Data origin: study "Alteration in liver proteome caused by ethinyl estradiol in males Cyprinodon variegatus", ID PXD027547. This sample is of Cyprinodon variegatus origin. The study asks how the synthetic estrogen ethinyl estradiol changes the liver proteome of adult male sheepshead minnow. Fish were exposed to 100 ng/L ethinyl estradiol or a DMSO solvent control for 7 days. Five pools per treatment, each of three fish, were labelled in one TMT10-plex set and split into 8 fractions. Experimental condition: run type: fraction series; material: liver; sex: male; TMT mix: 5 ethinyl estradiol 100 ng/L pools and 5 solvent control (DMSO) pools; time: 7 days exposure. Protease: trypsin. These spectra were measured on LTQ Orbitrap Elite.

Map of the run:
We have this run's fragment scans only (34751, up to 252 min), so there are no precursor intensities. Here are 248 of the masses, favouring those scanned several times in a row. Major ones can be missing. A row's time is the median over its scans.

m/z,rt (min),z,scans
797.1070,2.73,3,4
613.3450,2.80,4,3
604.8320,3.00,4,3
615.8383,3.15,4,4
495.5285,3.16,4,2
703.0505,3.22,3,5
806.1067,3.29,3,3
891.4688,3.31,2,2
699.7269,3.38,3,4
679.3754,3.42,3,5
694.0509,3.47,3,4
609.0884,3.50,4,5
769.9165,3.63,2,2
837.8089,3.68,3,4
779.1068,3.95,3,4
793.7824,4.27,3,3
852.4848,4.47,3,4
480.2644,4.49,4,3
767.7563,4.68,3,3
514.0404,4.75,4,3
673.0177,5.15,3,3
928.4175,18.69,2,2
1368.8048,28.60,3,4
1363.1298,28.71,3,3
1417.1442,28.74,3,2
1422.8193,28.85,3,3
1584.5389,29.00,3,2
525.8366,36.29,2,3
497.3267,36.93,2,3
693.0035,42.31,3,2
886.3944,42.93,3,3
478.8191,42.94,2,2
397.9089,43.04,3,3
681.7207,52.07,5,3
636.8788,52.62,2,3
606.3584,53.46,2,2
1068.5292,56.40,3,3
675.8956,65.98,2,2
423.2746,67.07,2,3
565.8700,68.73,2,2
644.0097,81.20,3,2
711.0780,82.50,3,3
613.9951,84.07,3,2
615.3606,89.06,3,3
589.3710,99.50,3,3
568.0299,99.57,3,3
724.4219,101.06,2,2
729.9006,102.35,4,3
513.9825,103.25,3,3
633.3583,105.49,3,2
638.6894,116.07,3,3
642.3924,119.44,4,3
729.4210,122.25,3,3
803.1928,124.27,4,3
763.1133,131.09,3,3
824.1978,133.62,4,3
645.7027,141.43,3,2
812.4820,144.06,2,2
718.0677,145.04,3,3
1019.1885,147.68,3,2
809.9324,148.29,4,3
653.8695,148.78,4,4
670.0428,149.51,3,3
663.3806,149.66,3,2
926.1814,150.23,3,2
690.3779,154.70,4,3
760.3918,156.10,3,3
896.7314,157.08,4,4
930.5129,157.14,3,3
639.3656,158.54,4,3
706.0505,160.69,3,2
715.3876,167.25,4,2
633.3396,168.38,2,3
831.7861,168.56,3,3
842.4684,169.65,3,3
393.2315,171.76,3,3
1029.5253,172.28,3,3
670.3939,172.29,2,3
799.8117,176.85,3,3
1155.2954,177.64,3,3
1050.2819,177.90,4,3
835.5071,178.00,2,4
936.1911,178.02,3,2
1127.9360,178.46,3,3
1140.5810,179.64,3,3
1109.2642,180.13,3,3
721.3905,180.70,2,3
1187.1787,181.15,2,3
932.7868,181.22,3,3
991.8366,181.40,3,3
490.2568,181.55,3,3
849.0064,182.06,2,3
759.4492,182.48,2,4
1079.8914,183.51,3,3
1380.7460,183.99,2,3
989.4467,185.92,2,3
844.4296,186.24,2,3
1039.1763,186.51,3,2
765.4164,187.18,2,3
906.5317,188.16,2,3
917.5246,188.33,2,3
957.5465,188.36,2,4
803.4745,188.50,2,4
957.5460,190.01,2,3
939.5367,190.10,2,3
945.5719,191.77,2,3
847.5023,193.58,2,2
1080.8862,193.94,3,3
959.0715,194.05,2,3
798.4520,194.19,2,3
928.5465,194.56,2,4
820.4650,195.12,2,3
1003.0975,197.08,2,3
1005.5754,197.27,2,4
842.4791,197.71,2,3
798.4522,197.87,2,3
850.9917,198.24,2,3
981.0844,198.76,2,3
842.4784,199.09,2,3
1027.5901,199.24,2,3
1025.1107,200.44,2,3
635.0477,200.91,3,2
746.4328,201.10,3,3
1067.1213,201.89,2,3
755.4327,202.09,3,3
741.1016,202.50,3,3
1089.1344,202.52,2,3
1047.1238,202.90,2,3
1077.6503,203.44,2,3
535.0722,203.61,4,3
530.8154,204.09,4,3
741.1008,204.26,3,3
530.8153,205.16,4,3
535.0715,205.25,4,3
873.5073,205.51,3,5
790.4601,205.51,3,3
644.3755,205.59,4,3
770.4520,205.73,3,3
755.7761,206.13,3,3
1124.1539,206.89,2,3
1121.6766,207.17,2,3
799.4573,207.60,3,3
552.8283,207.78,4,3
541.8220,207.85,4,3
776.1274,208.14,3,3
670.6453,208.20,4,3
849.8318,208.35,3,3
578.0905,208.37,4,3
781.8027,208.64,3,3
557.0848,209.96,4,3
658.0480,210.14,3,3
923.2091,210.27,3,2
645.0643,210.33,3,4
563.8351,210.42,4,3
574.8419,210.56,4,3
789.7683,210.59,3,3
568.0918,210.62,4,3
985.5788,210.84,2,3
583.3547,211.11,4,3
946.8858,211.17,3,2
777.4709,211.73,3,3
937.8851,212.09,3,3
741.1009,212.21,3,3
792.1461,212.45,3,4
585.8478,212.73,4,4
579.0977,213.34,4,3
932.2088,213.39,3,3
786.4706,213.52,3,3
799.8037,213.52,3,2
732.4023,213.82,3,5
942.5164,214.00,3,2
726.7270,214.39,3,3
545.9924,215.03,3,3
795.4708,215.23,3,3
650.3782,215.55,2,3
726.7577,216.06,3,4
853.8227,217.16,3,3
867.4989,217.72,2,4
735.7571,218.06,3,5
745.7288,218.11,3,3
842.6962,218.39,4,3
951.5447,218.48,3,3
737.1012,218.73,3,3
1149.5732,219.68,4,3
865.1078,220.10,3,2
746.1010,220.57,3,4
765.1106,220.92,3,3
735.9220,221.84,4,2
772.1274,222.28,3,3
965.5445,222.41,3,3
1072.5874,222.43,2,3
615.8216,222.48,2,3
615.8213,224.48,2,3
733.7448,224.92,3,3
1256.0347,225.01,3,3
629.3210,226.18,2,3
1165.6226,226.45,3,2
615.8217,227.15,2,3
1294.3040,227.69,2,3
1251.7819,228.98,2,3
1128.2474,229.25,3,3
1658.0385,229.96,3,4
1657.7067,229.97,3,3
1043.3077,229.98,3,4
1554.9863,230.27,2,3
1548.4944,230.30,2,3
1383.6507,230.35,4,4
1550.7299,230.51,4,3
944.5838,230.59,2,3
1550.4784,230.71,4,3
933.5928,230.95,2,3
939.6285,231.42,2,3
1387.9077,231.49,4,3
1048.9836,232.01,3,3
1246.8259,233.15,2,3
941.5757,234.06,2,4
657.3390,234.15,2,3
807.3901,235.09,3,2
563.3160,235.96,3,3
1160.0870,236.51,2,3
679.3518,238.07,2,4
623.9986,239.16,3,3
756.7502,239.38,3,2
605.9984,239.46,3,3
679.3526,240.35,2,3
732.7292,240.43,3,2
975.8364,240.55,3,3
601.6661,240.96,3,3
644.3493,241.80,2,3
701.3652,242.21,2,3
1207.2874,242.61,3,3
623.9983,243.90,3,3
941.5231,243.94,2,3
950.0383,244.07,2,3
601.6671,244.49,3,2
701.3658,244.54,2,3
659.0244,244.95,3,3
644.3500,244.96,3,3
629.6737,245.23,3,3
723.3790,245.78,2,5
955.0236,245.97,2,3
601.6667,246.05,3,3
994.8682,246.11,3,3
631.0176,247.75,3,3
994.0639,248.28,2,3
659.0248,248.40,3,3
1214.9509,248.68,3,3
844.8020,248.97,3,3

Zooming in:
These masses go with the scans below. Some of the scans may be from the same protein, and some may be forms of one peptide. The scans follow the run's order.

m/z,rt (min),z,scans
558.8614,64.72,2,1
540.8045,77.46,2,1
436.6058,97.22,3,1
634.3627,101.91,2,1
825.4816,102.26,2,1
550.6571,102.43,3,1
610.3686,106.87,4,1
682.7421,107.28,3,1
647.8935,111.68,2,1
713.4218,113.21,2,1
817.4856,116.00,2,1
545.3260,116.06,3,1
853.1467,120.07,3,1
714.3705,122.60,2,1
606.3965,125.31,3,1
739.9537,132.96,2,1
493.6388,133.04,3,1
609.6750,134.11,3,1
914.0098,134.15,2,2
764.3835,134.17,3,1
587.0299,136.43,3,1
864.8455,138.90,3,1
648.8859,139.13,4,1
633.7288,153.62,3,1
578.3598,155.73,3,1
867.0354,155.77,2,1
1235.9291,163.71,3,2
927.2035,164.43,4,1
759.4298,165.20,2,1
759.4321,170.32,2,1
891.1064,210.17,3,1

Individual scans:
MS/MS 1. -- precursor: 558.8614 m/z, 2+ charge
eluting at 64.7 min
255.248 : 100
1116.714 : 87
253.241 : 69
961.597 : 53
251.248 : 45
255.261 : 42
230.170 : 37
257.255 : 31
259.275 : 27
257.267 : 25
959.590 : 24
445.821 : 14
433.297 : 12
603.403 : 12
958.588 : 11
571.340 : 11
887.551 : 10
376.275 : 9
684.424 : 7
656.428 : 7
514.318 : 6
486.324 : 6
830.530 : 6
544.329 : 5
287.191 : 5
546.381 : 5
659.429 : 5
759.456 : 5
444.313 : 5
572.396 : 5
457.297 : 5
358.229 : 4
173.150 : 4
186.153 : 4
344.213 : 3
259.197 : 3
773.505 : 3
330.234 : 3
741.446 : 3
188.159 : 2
Peptide: [TMT6plex]-GGLNLGK[TMT6plex] (fairly high)
From: Myozenin 3a (A0A3Q2E2V3)
What each peak is:
- cleaved tag, 230.170
- a1, 259.197
- b1, 287.191
- b2, 344.213
- y1, 376.275
- y2, 433.297
- b3, 457.297
- y3, 546.381
- b4, 571.340
- a5, 656.428
- b5, 684.424
- b6, 741.446
- y5, 773.505
- y6, 830.530
- precursor, 1116.714

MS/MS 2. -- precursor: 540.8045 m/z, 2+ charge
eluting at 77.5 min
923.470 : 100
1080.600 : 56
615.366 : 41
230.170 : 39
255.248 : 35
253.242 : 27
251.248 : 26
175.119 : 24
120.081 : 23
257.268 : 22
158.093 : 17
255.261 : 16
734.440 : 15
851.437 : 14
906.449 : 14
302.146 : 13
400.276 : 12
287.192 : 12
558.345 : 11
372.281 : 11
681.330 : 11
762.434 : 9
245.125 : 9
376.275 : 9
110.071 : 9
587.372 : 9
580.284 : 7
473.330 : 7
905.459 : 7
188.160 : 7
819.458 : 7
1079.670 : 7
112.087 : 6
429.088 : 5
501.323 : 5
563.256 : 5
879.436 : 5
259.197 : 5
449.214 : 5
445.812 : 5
Peptide: [TMT6plex]-GLTGGFGSR (high)
What each peak is:
- Imm-R-NH3, 112.087
- Imm-F, 120.081
- y1-NH3, 158.093
- y1, 175.119
- cleaved tag, 230.170
- y2-NH3, 245.125
- a1, 259.197
- b1, 287.192
- y3-NH3, 302.146
- a2, 372.281
- b2, 400.276
- y4-NH3, 449.214
- a3, 473.330
- b3, 501.323
- b4, 558.345
- y6-NH3, 563.256
- y6, 580.284
- a5, 587.372
- b5, 615.366
- y7, 681.330
- a6, 734.440
- b6, 762.434
- b7, 819.458
- precursor, 1080.600

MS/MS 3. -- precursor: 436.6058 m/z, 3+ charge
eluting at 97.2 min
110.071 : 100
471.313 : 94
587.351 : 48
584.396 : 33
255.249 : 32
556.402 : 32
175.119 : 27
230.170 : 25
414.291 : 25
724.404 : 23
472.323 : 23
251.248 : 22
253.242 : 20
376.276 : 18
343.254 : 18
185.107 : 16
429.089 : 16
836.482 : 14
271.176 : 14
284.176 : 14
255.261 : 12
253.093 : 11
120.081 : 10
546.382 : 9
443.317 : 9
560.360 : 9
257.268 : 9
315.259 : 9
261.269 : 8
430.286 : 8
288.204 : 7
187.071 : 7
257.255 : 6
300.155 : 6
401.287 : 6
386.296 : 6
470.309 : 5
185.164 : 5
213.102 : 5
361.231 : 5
Peptide: [TMT6plex]-LAGLHDAILR (high)
From: Iron-sulfur clusters transporter ABCB7, mitochondrial (A0A3Q2DCJ0)
What each peak is:
- Imm-H, 110.071
- y1, 175.119
- int DA, 187.071
- cleaved tag, 230.170
- int HD, 253.093
- y2-NH3, 271.176
- y2, 288.204
- int DAI, 300.155
- a1, 315.259
- b1, 343.254
- b5^2, 361.231
- a2, 386.296
- y3, 401.287
- b2, 414.291
- a3, 443.317
- b3, 471.313
- y4, 472.323
- a4, 556.402
- b4, 584.396
- y5, 587.351
- y6, 724.404
- b6, 836.482

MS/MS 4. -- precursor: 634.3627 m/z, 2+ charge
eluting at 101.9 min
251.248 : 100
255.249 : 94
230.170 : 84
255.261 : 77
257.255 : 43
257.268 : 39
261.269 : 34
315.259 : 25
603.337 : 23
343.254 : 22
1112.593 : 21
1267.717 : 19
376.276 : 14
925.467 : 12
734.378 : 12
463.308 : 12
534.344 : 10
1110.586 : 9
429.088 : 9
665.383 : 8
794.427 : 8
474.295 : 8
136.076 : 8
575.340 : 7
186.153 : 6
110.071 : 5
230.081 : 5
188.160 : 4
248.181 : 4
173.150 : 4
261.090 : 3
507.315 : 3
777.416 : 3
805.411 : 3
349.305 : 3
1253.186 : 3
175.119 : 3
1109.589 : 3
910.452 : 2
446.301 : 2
Peptide: [TMT6plex]-IMEMASK[TMT6plex] (high)
From: Aldehyde dehydrogenase 9 family, member A1b (A0A3Q2CZ46)
What each peak is:
- cleaved tag, 230.170
- a1, 315.259
- b1, 343.254
- y1, 376.276
- a2, 446.301
- y2, 463.308
- b2, 474.295
- y3, 534.344
- a3, 575.340
- b3, 603.337
- y4, 665.383
- b4, 734.378
- a5, 777.416
- y5, 794.427
- b5, 805.411
- y6, 925.467
- precursor, 1267.717

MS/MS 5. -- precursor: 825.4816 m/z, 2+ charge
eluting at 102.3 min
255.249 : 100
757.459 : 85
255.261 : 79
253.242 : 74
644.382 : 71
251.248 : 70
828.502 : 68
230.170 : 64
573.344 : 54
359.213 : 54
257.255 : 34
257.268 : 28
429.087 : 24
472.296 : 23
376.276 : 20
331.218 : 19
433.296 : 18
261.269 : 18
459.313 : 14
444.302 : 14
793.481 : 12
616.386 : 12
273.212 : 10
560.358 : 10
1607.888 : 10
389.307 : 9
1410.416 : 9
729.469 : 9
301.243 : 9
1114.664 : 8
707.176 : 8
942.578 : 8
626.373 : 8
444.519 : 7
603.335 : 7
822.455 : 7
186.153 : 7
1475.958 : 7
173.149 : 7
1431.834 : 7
Peptide: [TMT6plex]-EITALAPTTM[Oxidation]K[TMT6plex] (high)
From: a variant or close relative of Actin gamma 1 (ACTG1, A0A3Q2CCN4)
What each peak is:
- cleaved tag, 230.170
- a1, 331.218
- b1, 359.213
- y1, 376.276
- a2, 444.302
- y2-CH4SO, 459.313
- b2, 472.296
- y3-CH4SO, 560.358
- b3, 573.344
- a4, 616.386
- b4-H2O, 626.373
- b4, 644.382
- a5, 729.469
- b5, 757.459
- precursor-CH4SO^2, 793.481
- y5, 822.455
- b6, 828.502
- y7-CH4SO, 942.578
- y9-CH4SO, 1114.664

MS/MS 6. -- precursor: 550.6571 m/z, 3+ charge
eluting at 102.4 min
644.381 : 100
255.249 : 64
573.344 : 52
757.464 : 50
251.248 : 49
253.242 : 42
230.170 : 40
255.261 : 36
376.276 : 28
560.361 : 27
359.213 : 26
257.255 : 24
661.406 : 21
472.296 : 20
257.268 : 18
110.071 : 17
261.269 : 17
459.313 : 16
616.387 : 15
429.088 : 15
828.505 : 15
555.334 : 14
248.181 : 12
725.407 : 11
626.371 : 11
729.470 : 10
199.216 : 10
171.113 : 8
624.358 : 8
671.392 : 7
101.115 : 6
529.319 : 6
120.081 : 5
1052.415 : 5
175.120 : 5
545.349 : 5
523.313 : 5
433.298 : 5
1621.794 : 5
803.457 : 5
The same neutral mass as scan 5, at another charge and at about the same time. Shared peaks include that scan's b1, b2, b3, b4, b5, b6 and y1.
Peptide: [TMT6plex]-EITALAPTTM[Oxidation]K[TMT6plex] (high)
From: a variant or close relative of Actin gamma 1 (ACTG1, A0A3Q2CCN4)
What each peak is:
- cleaved tag, 230.170
- b1, 359.213
- y1, 376.276
- y2-CH4SO, 459.313
- b2, 472.296
- y2, 523.313
- a3, 545.349
- b3-H2O, 555.334
- y3-CH4SO, 560.361
- b3, 573.344
- a4, 616.387
- y3, 624.358
- b4-H2O, 626.371
- b4, 644.381
- y4-CH4SO, 661.406
- y4, 725.407
- a5, 729.470
- b5, 757.464
- b6, 828.505

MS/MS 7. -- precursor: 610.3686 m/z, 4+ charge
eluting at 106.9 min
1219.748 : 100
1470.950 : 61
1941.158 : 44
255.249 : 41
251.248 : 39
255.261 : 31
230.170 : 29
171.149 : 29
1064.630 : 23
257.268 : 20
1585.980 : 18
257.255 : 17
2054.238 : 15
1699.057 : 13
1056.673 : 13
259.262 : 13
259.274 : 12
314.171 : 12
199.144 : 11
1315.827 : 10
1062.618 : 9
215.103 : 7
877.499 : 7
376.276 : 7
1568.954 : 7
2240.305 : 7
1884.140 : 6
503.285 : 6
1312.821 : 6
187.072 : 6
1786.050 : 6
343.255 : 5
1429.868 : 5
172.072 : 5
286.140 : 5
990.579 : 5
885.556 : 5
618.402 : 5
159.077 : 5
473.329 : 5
Peptide: VVDALGNAIDGK[TMT6plex]GPLGSK[TMT6plex]IR (high)
From: ATP synthase subunit alpha (A0A3Q2G3Z7)
What each peak is:
- a2, 171.149
- b2, 199.144
- cleaved tag, 230.170
- int VDA, 286.140
- b3, 314.171
- y13^2, 885.556
- y8, 1056.673
- y10, 1470.950
- y11-NH3, 1568.954
- y11, 1585.980
- y12, 1699.057
- y14, 1884.140
- y15, 1941.158
- y16, 2054.238
- y18, 2240.305

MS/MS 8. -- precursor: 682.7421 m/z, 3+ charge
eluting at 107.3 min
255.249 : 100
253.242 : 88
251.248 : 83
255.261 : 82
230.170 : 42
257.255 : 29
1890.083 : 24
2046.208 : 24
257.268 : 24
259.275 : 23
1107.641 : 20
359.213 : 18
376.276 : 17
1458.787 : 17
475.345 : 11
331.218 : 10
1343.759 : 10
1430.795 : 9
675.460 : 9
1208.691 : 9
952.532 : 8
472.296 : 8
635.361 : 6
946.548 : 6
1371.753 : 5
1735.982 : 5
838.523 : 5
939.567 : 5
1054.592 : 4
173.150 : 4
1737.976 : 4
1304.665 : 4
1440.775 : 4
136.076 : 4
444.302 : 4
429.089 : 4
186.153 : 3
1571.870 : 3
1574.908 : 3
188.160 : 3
Peptide: [TMT6plex]-EIYK[TMT6plex]DTYSIVK[TMT6plex] (high)
From: Complement component C9 (A0A3Q2C6D0)
What each peak is:
- Imm-Y, 136.076
- cleaved tag, 230.170
- a1, 331.218
- b1, 359.213
- y1, 376.276
- a2, 444.302
- b2, 472.296
- y2, 475.345
- b3, 635.361
- y4, 675.460
- y5, 838.523
- y6, 939.567
- y7, 1054.592
- b5, 1107.641
- b6, 1208.691
- a7, 1343.759
- b7, 1371.753
- a8, 1430.795
- b8-H2O, 1440.775
- b8, 1458.787
- b9, 1571.870
- y9, 1574.908
- precursor, 2046.208

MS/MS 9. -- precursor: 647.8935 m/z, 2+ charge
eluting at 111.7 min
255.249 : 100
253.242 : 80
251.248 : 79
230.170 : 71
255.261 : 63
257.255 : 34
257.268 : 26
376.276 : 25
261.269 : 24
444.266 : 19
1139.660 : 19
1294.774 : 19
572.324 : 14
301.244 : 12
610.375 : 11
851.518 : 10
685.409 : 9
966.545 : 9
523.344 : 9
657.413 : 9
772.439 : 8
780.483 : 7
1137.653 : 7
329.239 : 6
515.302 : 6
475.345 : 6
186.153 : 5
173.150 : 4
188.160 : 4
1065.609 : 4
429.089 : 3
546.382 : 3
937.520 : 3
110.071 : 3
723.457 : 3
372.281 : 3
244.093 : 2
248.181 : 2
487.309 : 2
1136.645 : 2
Peptide: [TMT6plex]-VDAGLSFK[TMT6plex] (high)
From: Complement component C9 (A0A3Q2C6D0)
What each peak is:
- cleaved tag, 230.170
- int DAG, 244.093
- a1, 301.244
- b1, 329.239
- y1, 376.276
- b2, 444.266
- a3, 487.309
- b3, 515.302
- y2, 523.344
- b4, 572.324
- y3, 610.375
- a5, 657.413
- b5, 685.409
- y4, 723.457
- b6, 772.439
- y5, 780.483
- y6, 851.518
- y7, 966.545
- precursor, 1294.774

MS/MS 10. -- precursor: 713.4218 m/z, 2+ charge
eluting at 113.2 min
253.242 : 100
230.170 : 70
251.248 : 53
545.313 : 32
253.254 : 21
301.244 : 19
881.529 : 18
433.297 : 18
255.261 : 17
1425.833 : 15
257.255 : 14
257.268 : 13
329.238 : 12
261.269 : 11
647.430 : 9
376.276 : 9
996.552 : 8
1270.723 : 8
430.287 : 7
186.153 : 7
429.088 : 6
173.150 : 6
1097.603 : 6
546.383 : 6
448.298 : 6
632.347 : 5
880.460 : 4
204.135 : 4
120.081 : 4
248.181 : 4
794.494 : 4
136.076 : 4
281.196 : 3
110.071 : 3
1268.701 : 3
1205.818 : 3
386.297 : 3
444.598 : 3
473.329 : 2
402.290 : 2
Peptide: [TMT6plex]-LSDSFASLK[TMT6plex] (fairly high)
From: Toll-like receptor 7 (A0A3Q2E4P2)
What each peak is:
- Imm-F, 120.081
- cleaved tag, 230.170
- y1, 376.276
- a2, 402.290
- b2, 430.287
- b3, 545.313
- b4, 632.347
- y4, 647.430
- y5, 794.494
- y6, 881.529
- y7, 996.552
- precursor, 1425.833

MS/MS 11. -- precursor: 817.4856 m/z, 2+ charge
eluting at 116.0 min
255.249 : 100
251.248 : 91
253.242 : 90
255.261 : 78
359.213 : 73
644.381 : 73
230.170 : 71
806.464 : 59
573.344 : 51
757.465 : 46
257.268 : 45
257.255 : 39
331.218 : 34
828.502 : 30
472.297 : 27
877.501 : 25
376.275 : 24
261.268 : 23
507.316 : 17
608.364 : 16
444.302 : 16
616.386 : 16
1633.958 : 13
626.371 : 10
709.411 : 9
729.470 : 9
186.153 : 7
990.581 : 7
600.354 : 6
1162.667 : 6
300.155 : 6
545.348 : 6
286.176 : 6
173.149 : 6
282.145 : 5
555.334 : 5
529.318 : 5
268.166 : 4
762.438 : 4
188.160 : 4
Relative to scan 5, the neutral mass is about 15.99 Da lighter. The peaks in common include that scan's b1, b2, b3, b4, b5, b6 and y1. Moved by the same mass: that scan's y5 to 806.464.
Peptide: [TMT6plex]-EITALAPTTMK[TMT6plex] (high)
From: a variant or close relative of Actin gamma 1 (ACTG1, A0A3Q2CCN4)
What each peak is:
- cleaved tag, 230.170
- int ITA-H2O, 268.166
- int PTT-H2O, 282.145
- int ITA, 286.176
- int PTT, 300.155
- a1, 331.218
- b1, 359.213
- y1, 376.275
- a2, 444.302
- b2, 472.297
- y2, 507.316
- a3, 545.348
- b3-H2O, 555.334
- b3, 573.344
- y3, 608.364
- a4, 616.386
- b4-H2O, 626.371
- b4, 644.381
- y4, 709.411
- a5, 729.470
- b5, 757.465
- y5, 806.464
- b6, 828.502
- y6, 877.501
- y7, 990.581
- y9, 1162.667
- precursor, 1633.958

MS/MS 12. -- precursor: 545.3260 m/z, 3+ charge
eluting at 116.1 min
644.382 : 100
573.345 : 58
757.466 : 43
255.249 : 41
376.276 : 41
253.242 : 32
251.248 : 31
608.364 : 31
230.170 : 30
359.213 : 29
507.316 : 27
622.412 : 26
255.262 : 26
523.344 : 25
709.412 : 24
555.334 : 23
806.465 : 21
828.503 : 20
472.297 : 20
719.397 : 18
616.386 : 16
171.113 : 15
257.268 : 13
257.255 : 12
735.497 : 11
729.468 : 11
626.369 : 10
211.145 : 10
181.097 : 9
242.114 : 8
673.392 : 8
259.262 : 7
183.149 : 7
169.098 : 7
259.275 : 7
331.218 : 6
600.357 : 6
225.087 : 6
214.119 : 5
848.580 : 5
The same neutral mass as scan 11, in a different charge state and at about the same time. Shared peaks include that scan's b4, b5, b6, y1, y2, y3, y4 and y5.
Peptide: [TMT6plex]-EITALAPTTMK[TMT6plex] (high)
From: a variant or close relative of Actin gamma 1 (ACTG1, A0A3Q2CCN4)
What each peak is:
- int AP, 169.098
- cleaved tag, 230.170
- a1, 331.218
- b1, 359.213
- y1, 376.276
- b2, 472.297
- y2, 507.316
- b3-H2O, 555.334
- b3, 573.345
- y3, 608.364
- a4, 616.386
- b4-H2O, 626.369
- b4, 644.382
- y4, 709.412
- a5, 729.468
- b5, 757.466
- y5, 806.465
- b6, 828.503

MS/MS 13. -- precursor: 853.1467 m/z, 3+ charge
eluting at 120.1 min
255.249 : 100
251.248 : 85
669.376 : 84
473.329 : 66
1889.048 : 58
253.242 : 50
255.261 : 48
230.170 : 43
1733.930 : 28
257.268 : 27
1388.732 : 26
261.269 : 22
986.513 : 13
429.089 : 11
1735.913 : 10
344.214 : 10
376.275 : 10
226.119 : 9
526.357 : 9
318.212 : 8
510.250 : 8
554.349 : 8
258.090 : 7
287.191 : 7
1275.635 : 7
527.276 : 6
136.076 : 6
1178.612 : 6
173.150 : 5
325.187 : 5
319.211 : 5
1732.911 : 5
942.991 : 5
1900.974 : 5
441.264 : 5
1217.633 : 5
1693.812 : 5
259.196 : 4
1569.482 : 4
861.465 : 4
Peptide: [TMT6plex]-GGPLDPC[Carbamidomethyl]LRPQVTTYSIPK[TMT6plex] (high)
From: Fatty-acid amide hydrolase 1 (A0A3Q2CBK4)
What each peak is:
- Imm-Y, 136.076
- cleaved tag, 230.170
- a1, 259.196
- b1, 287.191
- int PQV, 325.187
- b2, 344.214
- y1, 376.275
- b3, 441.264
- y2, 473.329
- a4, 526.357
- int PC[Carbamidomethyl]LR, 527.276
- b4, 554.349
- b5, 669.376
- b14^2, 861.465
- b15^2, 942.991
- b16^2, 986.513
- b9-NH3, 1178.612
- y14, 1889.048

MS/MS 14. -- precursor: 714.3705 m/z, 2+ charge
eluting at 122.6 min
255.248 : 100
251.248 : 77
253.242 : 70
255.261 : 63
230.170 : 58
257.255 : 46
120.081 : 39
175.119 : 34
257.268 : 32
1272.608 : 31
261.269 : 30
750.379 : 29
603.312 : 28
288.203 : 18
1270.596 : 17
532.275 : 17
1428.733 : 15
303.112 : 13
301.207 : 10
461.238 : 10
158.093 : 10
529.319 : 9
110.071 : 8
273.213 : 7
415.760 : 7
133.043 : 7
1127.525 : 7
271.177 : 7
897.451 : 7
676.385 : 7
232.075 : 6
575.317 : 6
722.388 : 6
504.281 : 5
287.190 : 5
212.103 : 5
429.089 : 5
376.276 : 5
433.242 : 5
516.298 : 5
Peptide: [TMT6plex]-AC[Carbamidomethyl]AAFFNELR (high)
From: Iron-sulfur clusters transporter ABCB7, mitochondrial (A0A3Q2DCJ0)
What each peak is:
- Imm-F, 120.081
- Imm-C(cam), 133.043
- y1-NH3, 158.093
- y1, 175.119
- cleaved tag, 230.170
- y2-NH3, 271.177
- a1, 273.213
- y2, 288.203
- b1, 301.207
- int C[Carbamidomethyl]AA, 303.112
- a2, 433.242
- b2, 461.238
- a3, 504.281
- b3, 532.275
- a4, 575.317
- b4, 603.312
- a5, 722.388
- b5, 750.379
- b6, 897.451
- y9, 1127.525

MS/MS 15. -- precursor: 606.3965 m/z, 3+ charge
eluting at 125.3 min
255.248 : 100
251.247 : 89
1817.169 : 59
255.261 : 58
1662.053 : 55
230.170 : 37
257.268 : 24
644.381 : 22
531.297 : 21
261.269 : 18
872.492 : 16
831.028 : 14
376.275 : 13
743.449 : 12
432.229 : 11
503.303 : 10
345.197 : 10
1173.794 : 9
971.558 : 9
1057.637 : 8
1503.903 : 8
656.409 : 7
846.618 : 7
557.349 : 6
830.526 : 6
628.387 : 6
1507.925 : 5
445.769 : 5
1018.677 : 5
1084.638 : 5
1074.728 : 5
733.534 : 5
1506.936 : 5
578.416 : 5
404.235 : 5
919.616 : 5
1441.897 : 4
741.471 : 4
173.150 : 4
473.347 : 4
Peptide: [TMT6plex]-DSVIVEVLK[TMT6plex]K[TMT6plex] (high)
From: Fatty-acid amide hydrolase 1 (A0A3Q2CBK4)
What each peak is:
- cleaved tag, 230.170
- b1, 345.197
- y1, 376.275
- a2, 404.235
- b2, 432.229
- y4^2, 473.347
- a3, 503.303
- b3, 531.297
- b4, 644.381
- y2, 733.534
- b5, 743.449
- y3, 846.618
- b6, 872.492
- b7, 971.558
- y5, 1074.728
- b8, 1084.638
- y6, 1173.794
- b9, 1441.897
- precursor, 1817.169

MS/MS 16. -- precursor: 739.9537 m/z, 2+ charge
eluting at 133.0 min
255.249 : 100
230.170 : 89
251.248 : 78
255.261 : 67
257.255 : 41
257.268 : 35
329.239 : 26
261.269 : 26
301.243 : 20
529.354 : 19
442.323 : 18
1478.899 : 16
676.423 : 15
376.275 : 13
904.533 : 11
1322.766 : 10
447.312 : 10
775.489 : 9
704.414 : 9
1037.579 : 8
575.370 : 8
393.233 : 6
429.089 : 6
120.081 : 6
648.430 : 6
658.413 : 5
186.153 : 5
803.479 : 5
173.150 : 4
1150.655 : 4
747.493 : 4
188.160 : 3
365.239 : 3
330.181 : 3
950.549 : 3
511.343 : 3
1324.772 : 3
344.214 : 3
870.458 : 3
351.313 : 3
Peptide: [TMT6plex]-VLSFVEQAK[TMT6plex] (high)
From: Aldehyde dehydrogenase 9 family, member A1b (A0A3Q2CZ46)
What each peak is:
- Imm-F, 120.081
- cleaved tag, 230.170
- a1, 301.243
- b1, 329.239
- y1, 376.275
- b2, 442.323
- y2, 447.312
- b3-H2O, 511.343
- b3, 529.354
- y3, 575.370
- a4, 648.430
- b4-H2O, 658.413
- b4, 676.423
- y4, 704.414
- a5, 747.493
- b5, 775.489
- y5, 803.479
- b6, 904.533
- y6, 950.549
- y7, 1037.579
- y8, 1150.655
- precursor, 1478.899

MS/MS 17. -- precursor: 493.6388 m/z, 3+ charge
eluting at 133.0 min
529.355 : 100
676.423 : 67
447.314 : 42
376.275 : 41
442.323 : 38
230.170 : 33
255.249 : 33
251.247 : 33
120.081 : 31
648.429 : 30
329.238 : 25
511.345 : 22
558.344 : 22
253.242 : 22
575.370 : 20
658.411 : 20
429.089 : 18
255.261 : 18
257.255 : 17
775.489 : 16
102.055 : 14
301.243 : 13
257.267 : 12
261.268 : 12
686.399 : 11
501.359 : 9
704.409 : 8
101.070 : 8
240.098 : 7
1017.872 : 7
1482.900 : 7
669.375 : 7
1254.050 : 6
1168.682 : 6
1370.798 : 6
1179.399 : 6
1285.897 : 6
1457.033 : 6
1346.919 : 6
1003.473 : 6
Same neutral mass as scan 16, in a different charge state and at about the same time. The peaks in common include scan 16's b2, b3, b4, b5, y1, y2, y3 and y4.
Peptide: [TMT6plex]-VLSFVEQAK[TMT6plex] (high)
From: Aldehyde dehydrogenase 9 family, member A1b (A0A3Q2CZ46)
What each peak is:
- Imm-Q, 101.070
- Imm-E, 102.055
- Imm-F, 120.081
- cleaved tag, 230.170
- a1, 301.243
- b1, 329.238
- y1, 376.275
- b2, 442.323
- y2, 447.314
- a3, 501.359
- b3-H2O, 511.345
- b3, 529.355
- y3-NH3, 558.344
- y3, 575.370
- a4, 648.429
- b4-H2O, 658.411
- b4, 676.423
- y4-H2O, 686.399
- y4, 704.409
- b5, 775.489

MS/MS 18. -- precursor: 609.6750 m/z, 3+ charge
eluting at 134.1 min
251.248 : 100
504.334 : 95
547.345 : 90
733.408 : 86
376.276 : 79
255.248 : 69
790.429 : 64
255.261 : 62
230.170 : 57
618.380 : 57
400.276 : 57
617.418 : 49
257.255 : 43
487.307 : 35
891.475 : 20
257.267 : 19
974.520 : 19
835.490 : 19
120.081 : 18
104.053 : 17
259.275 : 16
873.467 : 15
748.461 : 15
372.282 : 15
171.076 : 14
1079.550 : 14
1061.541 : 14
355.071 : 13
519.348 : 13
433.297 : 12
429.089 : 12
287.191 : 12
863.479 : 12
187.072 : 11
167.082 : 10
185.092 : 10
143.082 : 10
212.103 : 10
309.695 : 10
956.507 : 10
Peptide: [TMT6plex]-GLFADGTTSMLQK[TMT6plex] (high)
From: Fatty-acid amide hydrolase 1 (A0A3Q2CBK4)
What each peak is:
- Imm-M, 104.053
- Imm-F, 120.081
- int AD, 187.072
- cleaved tag, 230.170
- b1, 287.191
- a2, 372.282
- y1, 376.276
- b2, 400.276
- y2-NH3, 487.307
- y2, 504.334
- a3, 519.348
- b3, 547.345
- y3, 617.418
- b4, 618.380
- b5, 733.408
- y4, 748.461
- b6, 790.429
- y5, 835.490
- a7, 863.479
- b7-H2O, 873.467
- b7, 891.475
- b8-H2O, 974.520
- b9-H2O, 1061.541
- b9, 1079.550

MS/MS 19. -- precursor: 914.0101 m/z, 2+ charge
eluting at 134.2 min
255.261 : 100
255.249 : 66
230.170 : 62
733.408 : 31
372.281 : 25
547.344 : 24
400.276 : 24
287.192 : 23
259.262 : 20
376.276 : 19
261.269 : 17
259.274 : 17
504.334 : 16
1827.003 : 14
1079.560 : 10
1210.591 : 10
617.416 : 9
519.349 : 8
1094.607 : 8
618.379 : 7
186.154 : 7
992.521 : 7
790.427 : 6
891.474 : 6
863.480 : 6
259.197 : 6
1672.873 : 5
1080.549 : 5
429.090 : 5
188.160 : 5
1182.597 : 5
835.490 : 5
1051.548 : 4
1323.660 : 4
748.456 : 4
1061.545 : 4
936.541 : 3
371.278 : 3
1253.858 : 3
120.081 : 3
Same neutral mass as scan 18, at another charge and at about the same time. Shared peaks include scan 18's b6, b7, b9, y1, y2, y3, y4 and y5.
Peptide: [TMT6plex]-GLFADGTTSMLQK[TMT6plex] (high)
From: Fatty-acid amide hydrolase 1 (A0A3Q2CBK4)
What each peak is:
- Imm-F, 120.081
- cleaved tag, 230.170
- a1, 259.197
- b1, 287.192
- a2, 372.281
- y1, 376.276
- b2, 400.276
- y2, 504.334
- a3, 519.349
- b3, 547.344
- y3, 617.416
- b4, 618.379
- b5, 733.408
- y4, 748.456
- b6, 790.427
- y5, 835.490
- a7, 863.480
- b7, 891.474
- y6, 936.541
- b8, 992.521
- b9-H2O, 1061.545
- b9, 1079.560
- y8, 1094.607
- a10, 1182.597
- b10, 1210.591
- precursor, 1827.003

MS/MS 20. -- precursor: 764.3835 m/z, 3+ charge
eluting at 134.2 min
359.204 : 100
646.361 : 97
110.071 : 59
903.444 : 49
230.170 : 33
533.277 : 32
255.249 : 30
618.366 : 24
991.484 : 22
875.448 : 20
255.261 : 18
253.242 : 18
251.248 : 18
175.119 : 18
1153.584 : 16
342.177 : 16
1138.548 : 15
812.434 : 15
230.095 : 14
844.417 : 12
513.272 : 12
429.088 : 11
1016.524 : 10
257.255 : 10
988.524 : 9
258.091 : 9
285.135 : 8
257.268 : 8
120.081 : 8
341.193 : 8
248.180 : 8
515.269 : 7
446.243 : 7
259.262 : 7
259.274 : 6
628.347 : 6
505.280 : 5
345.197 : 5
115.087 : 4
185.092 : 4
Peptide: [TMT6plex]-DTSLPC[Carbamidomethyl]IHFFTATPDPSR (high)
From: Secernin-2 (A0A3Q2DVV1)
What each peak is:
- Imm-H, 110.071
- Imm-F, 120.081
- y1, 175.119
- int PS, 185.092
- int PC[Carbamidomethyl]-CO, 230.095
- cleaved tag, 230.170
- int PC[Carbamidomethyl], 258.091
- int HF, 285.135
- y3-H2O, 341.193
- y3-NH3, 342.177
- b1, 345.197
- y3, 359.204
- b2, 446.243
- a3, 505.280
- b3-H2O, 515.269
- b3, 533.277
- a4, 618.366
- b4-H2O, 628.347
- b4, 646.361
- y8, 844.417
- a6, 875.448
- b6, 903.444
- y9, 991.484
- b7, 1016.524
- y10, 1138.548
- b8, 1153.584

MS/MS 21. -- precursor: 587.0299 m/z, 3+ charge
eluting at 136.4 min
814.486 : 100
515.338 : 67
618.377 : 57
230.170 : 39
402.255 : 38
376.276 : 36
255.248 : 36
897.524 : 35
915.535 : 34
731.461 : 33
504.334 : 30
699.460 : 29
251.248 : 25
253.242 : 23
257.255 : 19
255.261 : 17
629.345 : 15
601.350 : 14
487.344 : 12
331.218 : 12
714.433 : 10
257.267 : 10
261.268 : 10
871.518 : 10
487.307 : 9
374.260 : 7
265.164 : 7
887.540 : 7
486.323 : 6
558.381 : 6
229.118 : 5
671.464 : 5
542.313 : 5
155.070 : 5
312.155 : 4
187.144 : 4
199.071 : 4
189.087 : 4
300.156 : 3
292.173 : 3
Peptide: [TMT6plex]-TAIAIDTIINQK[TMT6plex] (high)
From: ATP synthase subunit alpha (A0A3Q2G3Z7)
What each peak is:
- int ID, 229.118
- cleaved tag, 230.170
- int AID, 300.156
- b1, 331.218
- a2, 374.260
- y1, 376.276
- b2, 402.255
- y2-H2O, 486.323
- y2-NH3, 487.307
- a3, 487.344
- y2, 504.334
- b3, 515.338
- y3-NH3, 601.350
- y3, 618.377
- a5, 671.464
- b5, 699.460
- y4-NH3, 714.433
- y4, 731.461
- b6, 814.486
- a7, 887.540
- b7-H2O, 897.524
- b7, 915.535

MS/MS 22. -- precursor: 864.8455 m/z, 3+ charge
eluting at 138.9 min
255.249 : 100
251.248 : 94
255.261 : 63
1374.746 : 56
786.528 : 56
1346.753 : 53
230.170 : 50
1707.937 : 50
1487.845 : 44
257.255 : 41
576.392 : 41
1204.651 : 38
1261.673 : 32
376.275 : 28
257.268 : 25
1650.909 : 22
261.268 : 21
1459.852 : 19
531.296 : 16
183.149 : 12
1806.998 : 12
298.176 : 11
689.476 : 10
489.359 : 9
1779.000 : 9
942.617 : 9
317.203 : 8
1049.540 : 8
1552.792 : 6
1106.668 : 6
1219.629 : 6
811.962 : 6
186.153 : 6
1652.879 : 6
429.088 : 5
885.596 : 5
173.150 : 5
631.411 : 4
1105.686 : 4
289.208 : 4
Peptide: [TMT6plex]-SVDSNK[TMT6plex]DGLLYGVPISIK[TMT6plex] (high)
From: Fatty-acid amide hydrolase 1 (A0A3Q2CBK4)
What each peak is:
- cleaved tag, 230.170
- a1, 289.208
- int PIS, 298.176
- b1, 317.203
- y1, 376.275
- y2, 489.359
- b3, 531.296
- y3, 576.392
- y4, 689.476
- y5, 786.528
- y6, 885.596
- y7, 942.617
- y8, 1105.686
- b7, 1204.651
- b8, 1261.673
- a10, 1459.852
- b10, 1487.845
- b11, 1650.909
- b12, 1707.937
- a13, 1779.000
- b13, 1806.998

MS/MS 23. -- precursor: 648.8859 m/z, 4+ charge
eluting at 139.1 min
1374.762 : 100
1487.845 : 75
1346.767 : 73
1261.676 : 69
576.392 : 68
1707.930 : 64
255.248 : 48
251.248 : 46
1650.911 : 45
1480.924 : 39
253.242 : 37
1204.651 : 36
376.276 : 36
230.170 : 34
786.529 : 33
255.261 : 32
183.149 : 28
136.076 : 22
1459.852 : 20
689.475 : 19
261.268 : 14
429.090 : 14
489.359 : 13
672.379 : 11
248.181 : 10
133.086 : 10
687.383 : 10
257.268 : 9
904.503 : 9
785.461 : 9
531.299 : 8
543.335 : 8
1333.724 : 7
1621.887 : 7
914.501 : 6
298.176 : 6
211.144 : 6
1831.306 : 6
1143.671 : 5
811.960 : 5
The same neutral mass as scan 22, at another charge and at about the same time. Recurring here: that scan's b10, b11, b12, y1, y2, y3, y4 and y5.
Peptide: [TMT6plex]-SVDSNK[TMT6plex]DGLLYGVPISIK[TMT6plex] (high)
From: Fatty-acid amide hydrolase 1 (A0A3Q2CBK4)
What each peak is:
- Imm-Y, 136.076
- int PI-CO, 183.149
- int PI, 211.144
- cleaved tag, 230.170
- int PIS, 298.176
- y1, 376.276
- y2, 489.359
- b3, 531.299
- y3, 576.392
- y4, 689.475
- y5, 786.529
- b7, 1204.651
- b8, 1261.676
- a9, 1346.767
- b9, 1374.762
- a10, 1459.852
- b10, 1487.845
- b11, 1650.911
- b12, 1707.930

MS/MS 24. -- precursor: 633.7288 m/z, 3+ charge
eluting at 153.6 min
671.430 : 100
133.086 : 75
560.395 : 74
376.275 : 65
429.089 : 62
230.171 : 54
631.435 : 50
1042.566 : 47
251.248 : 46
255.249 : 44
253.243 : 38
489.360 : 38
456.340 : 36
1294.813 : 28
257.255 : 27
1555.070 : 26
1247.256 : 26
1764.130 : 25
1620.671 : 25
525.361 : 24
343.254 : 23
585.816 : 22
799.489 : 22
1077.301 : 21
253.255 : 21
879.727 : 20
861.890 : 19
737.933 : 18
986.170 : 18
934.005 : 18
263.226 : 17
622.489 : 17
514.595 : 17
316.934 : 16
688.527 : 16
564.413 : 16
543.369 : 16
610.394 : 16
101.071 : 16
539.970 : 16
Peptide: [TMT6plex]-ILSQQQDLLAAIK[TMT6plex] (high)
From: ATP synthase subunit alpha (A0A3Q2G3Z7)
What each peak is:
- Imm-Q, 101.071
- cleaved tag, 230.171
- b1, 343.254
- y1, 376.275
- b2, 456.340
- y2, 489.360
- b3-H2O, 525.361
- b3, 543.369
- y3, 560.395
- y4, 631.435
- b4, 671.430
- b5, 799.489
- b7, 1042.566

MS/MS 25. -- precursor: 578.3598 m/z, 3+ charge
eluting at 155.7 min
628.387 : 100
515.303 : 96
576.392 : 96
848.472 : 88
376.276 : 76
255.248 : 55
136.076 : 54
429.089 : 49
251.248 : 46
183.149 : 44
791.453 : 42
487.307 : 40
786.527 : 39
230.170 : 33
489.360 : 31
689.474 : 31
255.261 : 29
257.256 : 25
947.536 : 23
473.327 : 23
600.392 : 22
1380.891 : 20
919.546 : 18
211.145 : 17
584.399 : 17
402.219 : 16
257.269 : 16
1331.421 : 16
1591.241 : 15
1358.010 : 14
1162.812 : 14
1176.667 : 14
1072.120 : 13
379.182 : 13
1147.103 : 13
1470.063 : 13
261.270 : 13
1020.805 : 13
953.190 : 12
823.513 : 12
Against scan 23, this peptide measures about 859.46 Da lighter. The peaks in common include scan 23's y1, y2, y3, y4 and y5. Shifted by that mass: scan 23's b8 to 402.219 (b2 here), b9 to 515.303 (b3 here), b10 to 628.387 (b4 here), b11 to 791.453 (b5 here), b12 to 848.472 (b6 here).
Peptide: [TMT6plex]-DGLLYGVPISIK[TMT6plex] (high)
From: Fatty-acid amide hydrolase 1 (A0A3Q2CBK4)
What each peak is:
- Imm-Y, 136.076
- int PI-CO, 183.149
- int PI, 211.145
- cleaved tag, 230.170
- y1, 376.276
- b2, 402.219
- a3, 487.307
- y2, 489.360
- b3, 515.303
- y3, 576.392
- a4, 600.392
- b4, 628.387
- y4, 689.474
- y5, 786.527
- b5, 791.453
- b6, 848.472
- a7, 919.546
- b7, 947.536

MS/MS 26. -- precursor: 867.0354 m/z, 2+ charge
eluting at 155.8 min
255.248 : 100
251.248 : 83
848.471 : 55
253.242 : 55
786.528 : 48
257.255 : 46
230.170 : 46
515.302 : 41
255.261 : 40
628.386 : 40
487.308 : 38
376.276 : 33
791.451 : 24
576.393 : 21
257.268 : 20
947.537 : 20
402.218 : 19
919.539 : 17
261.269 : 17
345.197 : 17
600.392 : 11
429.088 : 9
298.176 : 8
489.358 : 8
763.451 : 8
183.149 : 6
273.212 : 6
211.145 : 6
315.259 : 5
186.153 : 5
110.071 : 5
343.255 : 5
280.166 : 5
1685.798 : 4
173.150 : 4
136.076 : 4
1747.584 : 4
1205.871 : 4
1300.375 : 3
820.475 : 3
Same neutral mass as scan 25, at another charge and at about the same time. The peaks in common include scan 25's b4, b5, b6, b7, y1, y2, y3 and y5.
Peptide: [TMT6plex]-DGLLYGVPISIK[TMT6plex] (high)
From: Fatty-acid amide hydrolase 1 (A0A3Q2CBK4)
What each peak is:
- Imm-Y, 136.076
- int PI-CO, 183.149
- int PI, 211.145
- cleaved tag, 230.170
- int PIS-H2O, 280.166
- int PIS, 298.176
- b1, 345.197
- y1, 376.276
- b2, 402.218
- a3, 487.308
- y2, 489.358
- b3, 515.302
- y3, 576.393
- a4, 600.392
- b4, 628.386
- a5, 763.451
- y5, 786.528
- b5, 791.451
- a6, 820.475
- b6, 848.471
- a7, 919.539
- b7, 947.537

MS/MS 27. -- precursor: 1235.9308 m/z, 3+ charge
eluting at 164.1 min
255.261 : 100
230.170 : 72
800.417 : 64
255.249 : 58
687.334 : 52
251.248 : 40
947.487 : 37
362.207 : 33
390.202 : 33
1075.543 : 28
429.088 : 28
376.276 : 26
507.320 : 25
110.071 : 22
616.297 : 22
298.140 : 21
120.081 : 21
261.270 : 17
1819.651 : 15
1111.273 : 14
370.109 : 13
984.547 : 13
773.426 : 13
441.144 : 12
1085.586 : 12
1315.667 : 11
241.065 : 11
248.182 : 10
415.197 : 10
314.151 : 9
Peptide: [TMT6plex]-C[Carbamidomethyl]PEALFQPSFLGMESC[Carbamidomethyl]GIHETTYNSIMK[TMT6plex] (fairly high)
From: Actin gamma 1 (ACTG1, A0A3Q2CCN4)
What each peak is:
- Imm-H, 110.071
- Imm-F, 120.081
- cleaved tag, 230.170
- int PEA, 298.140
- a1, 362.207
- y1, 376.276
- b1, 390.202
- y2, 507.320
- b3, 616.297
- b4, 687.334
- b5, 800.417
- b6, 947.487
- y6, 984.547
- b7, 1075.543
- y7, 1085.586
- y9, 1315.667

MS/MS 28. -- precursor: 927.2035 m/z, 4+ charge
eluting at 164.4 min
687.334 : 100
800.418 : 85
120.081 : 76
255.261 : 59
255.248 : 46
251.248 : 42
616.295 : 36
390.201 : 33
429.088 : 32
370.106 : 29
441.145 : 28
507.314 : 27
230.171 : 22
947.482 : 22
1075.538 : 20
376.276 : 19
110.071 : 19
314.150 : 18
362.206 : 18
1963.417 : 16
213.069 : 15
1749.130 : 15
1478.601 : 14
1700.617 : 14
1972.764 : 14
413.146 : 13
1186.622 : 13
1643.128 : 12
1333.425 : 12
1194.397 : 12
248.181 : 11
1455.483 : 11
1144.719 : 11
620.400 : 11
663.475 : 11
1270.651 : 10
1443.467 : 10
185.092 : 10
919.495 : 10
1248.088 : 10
The same neutral mass as scan 27, in a different charge state and at about the same time. Shared peaks include that scan's b1, b3, b4, b5, b6, b7, y1 and y2.
Peptide: [TMT6plex]-C[Carbamidomethyl]PEALFQPSFLGMESC[Carbamidomethyl]GIHETTYNSIMK[TMT6plex] (fairly high)
From: Actin gamma 1 (ACTG1, A0A3Q2CCN4)
What each peak is:
- Imm-H, 110.071
- Imm-F, 120.081
- int PS, 185.092
- cleaved tag, 230.171
- a1, 362.206
- y1, 376.276
- b1, 390.201
- y2, 507.314
- b3, 616.295
- y3, 620.400
- b4, 687.334
- b5, 800.418
- a6, 919.495
- b6, 947.482
- b7, 1075.538
- y8, 1186.622

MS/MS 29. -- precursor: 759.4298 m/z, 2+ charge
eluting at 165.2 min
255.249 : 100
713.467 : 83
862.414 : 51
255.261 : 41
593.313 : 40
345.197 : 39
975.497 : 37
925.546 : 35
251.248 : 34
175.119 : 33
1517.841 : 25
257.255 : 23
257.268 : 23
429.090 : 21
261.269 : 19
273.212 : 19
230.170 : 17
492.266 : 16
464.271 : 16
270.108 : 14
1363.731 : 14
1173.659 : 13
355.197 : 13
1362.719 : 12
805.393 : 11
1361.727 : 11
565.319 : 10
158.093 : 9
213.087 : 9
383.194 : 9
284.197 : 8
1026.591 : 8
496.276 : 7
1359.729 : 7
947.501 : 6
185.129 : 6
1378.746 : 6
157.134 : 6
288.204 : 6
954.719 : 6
Peptide: [TMT6plex]-DFTPN[Deamidated]GLLAAIR (high)
From: ATP synthase membrane subunit f (A0A3Q2EA08)
What each peak is:
- int LA-CO, 157.134
- y1-NH3, 158.093
- y1, 175.119
- int LA, 185.129
- int PN[Deamidated], 213.087
- cleaved tag, 230.170
- int PN[Deamidated]G, 270.108
- int GLL, 284.197
- y2, 288.204
- b1, 345.197
- int PN[Deamidated]GL, 383.194
- a2, 464.271
- b2, 492.266
- int PN[Deamidated]GLL, 496.276
- a3, 565.319
- b3, 593.313
- y7, 713.467
- b5, 805.393
- b6, 862.414
- y9, 925.546
- a7, 947.501
- b7, 975.497
- y10, 1026.591
- y11, 1173.659

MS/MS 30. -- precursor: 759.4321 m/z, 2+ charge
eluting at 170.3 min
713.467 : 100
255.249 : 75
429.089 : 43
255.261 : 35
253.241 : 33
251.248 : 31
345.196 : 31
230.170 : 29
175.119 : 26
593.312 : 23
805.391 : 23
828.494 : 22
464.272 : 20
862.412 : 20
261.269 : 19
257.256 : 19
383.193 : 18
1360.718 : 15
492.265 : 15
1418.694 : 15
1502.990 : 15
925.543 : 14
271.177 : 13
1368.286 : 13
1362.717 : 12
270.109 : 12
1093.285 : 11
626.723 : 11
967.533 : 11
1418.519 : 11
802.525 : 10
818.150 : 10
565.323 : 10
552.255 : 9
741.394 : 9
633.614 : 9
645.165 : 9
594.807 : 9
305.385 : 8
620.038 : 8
The same precursor as scan 29, but 5 min later. Recurring here: scan 29's b1, b2, b3, b5, b6, y1, y7 and y9.
Peptide: [TMT6plex]-DFTPN[Deamidated]GLLAAIR (high)
From: ATP synthase membrane subunit f (A0A3Q2EA08)
What each peak is:
- y1, 175.119
- cleaved tag, 230.170
- int PN[Deamidated]G, 270.109
- y2-NH3, 271.177
- b1, 345.196
- int PN[Deamidated]GL, 383.193
- a2, 464.272
- b2, 492.265
- b3, 593.312
- y7, 713.467
- b5, 805.391
- y8, 828.494
- b6, 862.412
- y9, 925.543

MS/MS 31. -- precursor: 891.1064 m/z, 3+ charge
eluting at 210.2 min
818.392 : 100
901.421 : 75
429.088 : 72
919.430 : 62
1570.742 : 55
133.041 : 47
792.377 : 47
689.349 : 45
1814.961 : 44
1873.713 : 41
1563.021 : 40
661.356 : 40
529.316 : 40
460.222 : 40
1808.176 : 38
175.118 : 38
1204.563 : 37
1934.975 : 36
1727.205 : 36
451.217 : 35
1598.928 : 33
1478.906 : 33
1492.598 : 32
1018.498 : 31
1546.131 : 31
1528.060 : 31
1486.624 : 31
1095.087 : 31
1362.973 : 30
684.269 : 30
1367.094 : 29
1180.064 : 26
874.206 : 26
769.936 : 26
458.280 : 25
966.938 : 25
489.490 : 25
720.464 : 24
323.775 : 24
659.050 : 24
Peptide: [TMT6plex]-VEAC[Carbamidomethyl]ETVADTLFNTVWTLGC[Carbamidomethyl]R (fairly high)
From: Group XIIB secretory phospholipase A2-like protein (A0A3Q2CL93)
What each peak is:
- Imm-C(cam), 133.041
- y1, 175.118
- b2, 458.280
- b3, 529.316
- a4, 661.356
- b4, 689.349
- y6, 792.377
- b5, 818.392
- b6-H2O, 901.421
- b6, 919.430
- b7, 1018.498
- b9, 1204.563

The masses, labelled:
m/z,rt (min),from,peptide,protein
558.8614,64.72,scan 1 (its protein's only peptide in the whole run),[TMT6plex]-GGLNLGK[TMT6plex],Myozenin 3a (A0A3Q2E2V3) (rests on one peptide)
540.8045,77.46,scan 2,[TMT6plex]-GLTGGFGSR,-
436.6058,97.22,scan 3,[TMT6plex]-LAGLHDAILR,"Iron-sulfur clusters transporter ABCB7, mitochondrial (A0A3Q2DCJ0)"
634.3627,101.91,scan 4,[TMT6plex]-IMEMASK[TMT6plex],"Aldehyde dehydrogenase 9 family, member A1b (A0A3Q2CZ46)"
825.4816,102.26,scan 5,[TMT6plex]-EITALAPTTM[Oxidation]K[TMT6plex],a variant or close relative of ACTG1
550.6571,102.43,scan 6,[TMT6plex]-EITALAPTTM[Oxidation]K[TMT6plex],a variant or close relative of ACTG1
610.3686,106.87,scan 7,VVDALGNAIDGK[TMT6plex]GPLGSK[TMT6plex]IR,ATP synthase subunit alpha (A0A3Q2G3Z7)
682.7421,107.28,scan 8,[TMT6plex]-EIYK[TMT6plex]DTYSIVK[TMT6plex],Complement component C9 (A0A3Q2C6D0)
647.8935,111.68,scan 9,[TMT6plex]-VDAGLSFK[TMT6plex],Complement component C9 (A0A3Q2C6D0)
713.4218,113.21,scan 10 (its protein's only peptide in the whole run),[TMT6plex]-LSDSFASLK[TMT6plex],Toll-like receptor 7 (A0A3Q2E4P2) (rests on one peptide)
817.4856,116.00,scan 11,[TMT6plex]-EITALAPTTMK[TMT6plex],a variant or close relative of ACTG1
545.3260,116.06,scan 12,[TMT6plex]-EITALAPTTMK[TMT6plex],a variant or close relative of ACTG1
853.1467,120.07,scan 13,[TMT6plex]-GGPLDPC[Carbamidomethyl]LRPQVTTYSIPK[TMT6plex],Fatty-acid amide hydrolase 1 (A0A3Q2CBK4)
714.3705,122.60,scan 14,[TMT6plex]-AC[Carbamidomethyl]AAFFNELR,"Iron-sulfur clusters transporter ABCB7, mitochondrial (A0A3Q2DCJ0)"
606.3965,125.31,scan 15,[TMT6plex]-DSVIVEVLK[TMT6plex]K[TMT6plex],Fatty-acid amide hydrolase 1 (A0A3Q2CBK4)
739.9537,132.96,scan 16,[TMT6plex]-VLSFVEQAK[TMT6plex],"Aldehyde dehydrogenase 9 family, member A1b (A0A3Q2CZ46)"
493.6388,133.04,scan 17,[TMT6plex]-VLSFVEQAK[TMT6plex],"Aldehyde dehydrogenase 9 family, member A1b (A0A3Q2CZ46)"
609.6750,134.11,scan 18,[TMT6plex]-GLFADGTTSMLQK[TMT6plex],Fatty-acid amide hydrolase 1 (A0A3Q2CBK4)
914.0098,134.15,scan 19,[TMT6plex]-GLFADGTTSMLQK[TMT6plex],Fatty-acid amide hydrolase 1 (A0A3Q2CBK4)
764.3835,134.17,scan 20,[TMT6plex]-DTSLPC[Carbamidomethyl]IHFFTATPDPSR,Secernin-2 (A0A3Q2DVV1)
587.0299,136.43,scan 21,[TMT6plex]-TAIAIDTIINQK[TMT6plex],ATP synthase subunit alpha (A0A3Q2G3Z7)
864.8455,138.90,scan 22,[TMT6plex]-SVDSNK[TMT6plex]DGLLYGVPISIK[TMT6plex],Fatty-acid amide hydrolase 1 (A0A3Q2CBK4)
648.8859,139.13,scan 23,[TMT6plex]-SVDSNK[TMT6plex]DGLLYGVPISIK[TMT6plex],Fatty-acid amide hydrolase 1 (A0A3Q2CBK4)
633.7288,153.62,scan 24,[TMT6plex]-ILSQQQDLLAAIK[TMT6plex],ATP synthase subunit alpha (A0A3Q2G3Z7)
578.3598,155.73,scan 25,[TMT6plex]-DGLLYGVPISIK[TMT6plex],Fatty-acid amide hydrolase 1 (A0A3Q2CBK4)
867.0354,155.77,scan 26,[TMT6plex]-DGLLYGVPISIK[TMT6plex],Fatty-acid amide hydrolase 1 (A0A3Q2CBK4)
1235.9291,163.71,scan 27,[TMT6plex]-C[Carbamidomethyl]PEALFQPSFLGMESC[Carbamidomethyl]GIHETTYNSIMK[TMT6plex],ACTG1
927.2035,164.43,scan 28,[TMT6plex]-C[Carbamidomethyl]PEALFQPSFLGMESC[Carbamidomethyl]GIHETTYNSIMK[TMT6plex],ACTG1
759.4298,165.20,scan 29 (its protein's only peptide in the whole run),[TMT6plex]-DFTPN[Deamidated]GLLAAIR,ATP synthase membrane subunit f (A0A3Q2EA08) (rests on one peptide)
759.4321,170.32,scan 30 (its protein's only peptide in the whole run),[TMT6plex]-DFTPN[Deamidated]GLLAAIR,ATP synthase membrane subunit f (A0A3Q2EA08) (rests on one peptide)
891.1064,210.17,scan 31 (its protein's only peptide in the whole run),[TMT6plex]-VEAC[Carbamidomethyl]ETVADTLFNTVWTLGC[Carbamidomethyl]R,Group XIIB secretory phospholipase A2-like protein (A0A3Q2CL93) (rests on one peptide)

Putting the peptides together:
- Scans 3 and 14: 2 peptides of Iron-sulfur clusters transporter ABCB7, mitochondrial (A0A3Q2DCJ0). These scans cover residues 194-203 and 577-586 of its 748 residues.
- Scans 4, 16 and 17: 2 peptides of Aldehyde dehydrogenase 9 family, member A1b (A0A3Q2CZ46). These scans cover residues 259-265 and 358-366 of its 513 residues.
- Scans 5, 6, 11, 12, 27 and 28: 2 peptides of Actin gamma 1 (ACTG1, A0A3Q2CCN4) or of its close relatives.
- Scans 7, 21 and 24: 3 peptides of ATP synthase subunit alpha (A0A3Q2G3Z7). These scans cover residues 149-168, 218-229 and 514-526 of its 551 residues.
- Scans 8 and 9: 2 peptides of Complement component C9 (A0A3Q2C6D0). These scans cover residues 212-222 and 232-239 of its 590 residues.
- Scans 13, 15, 18, 19, 22, 23, 25 and 26: 5 peptides of Fatty-acid amide hydrolase 1 (A0A3Q2CBK4). These scans cover residues 114-131, 156-165, 362-374 and 377-395 of its 557 residues.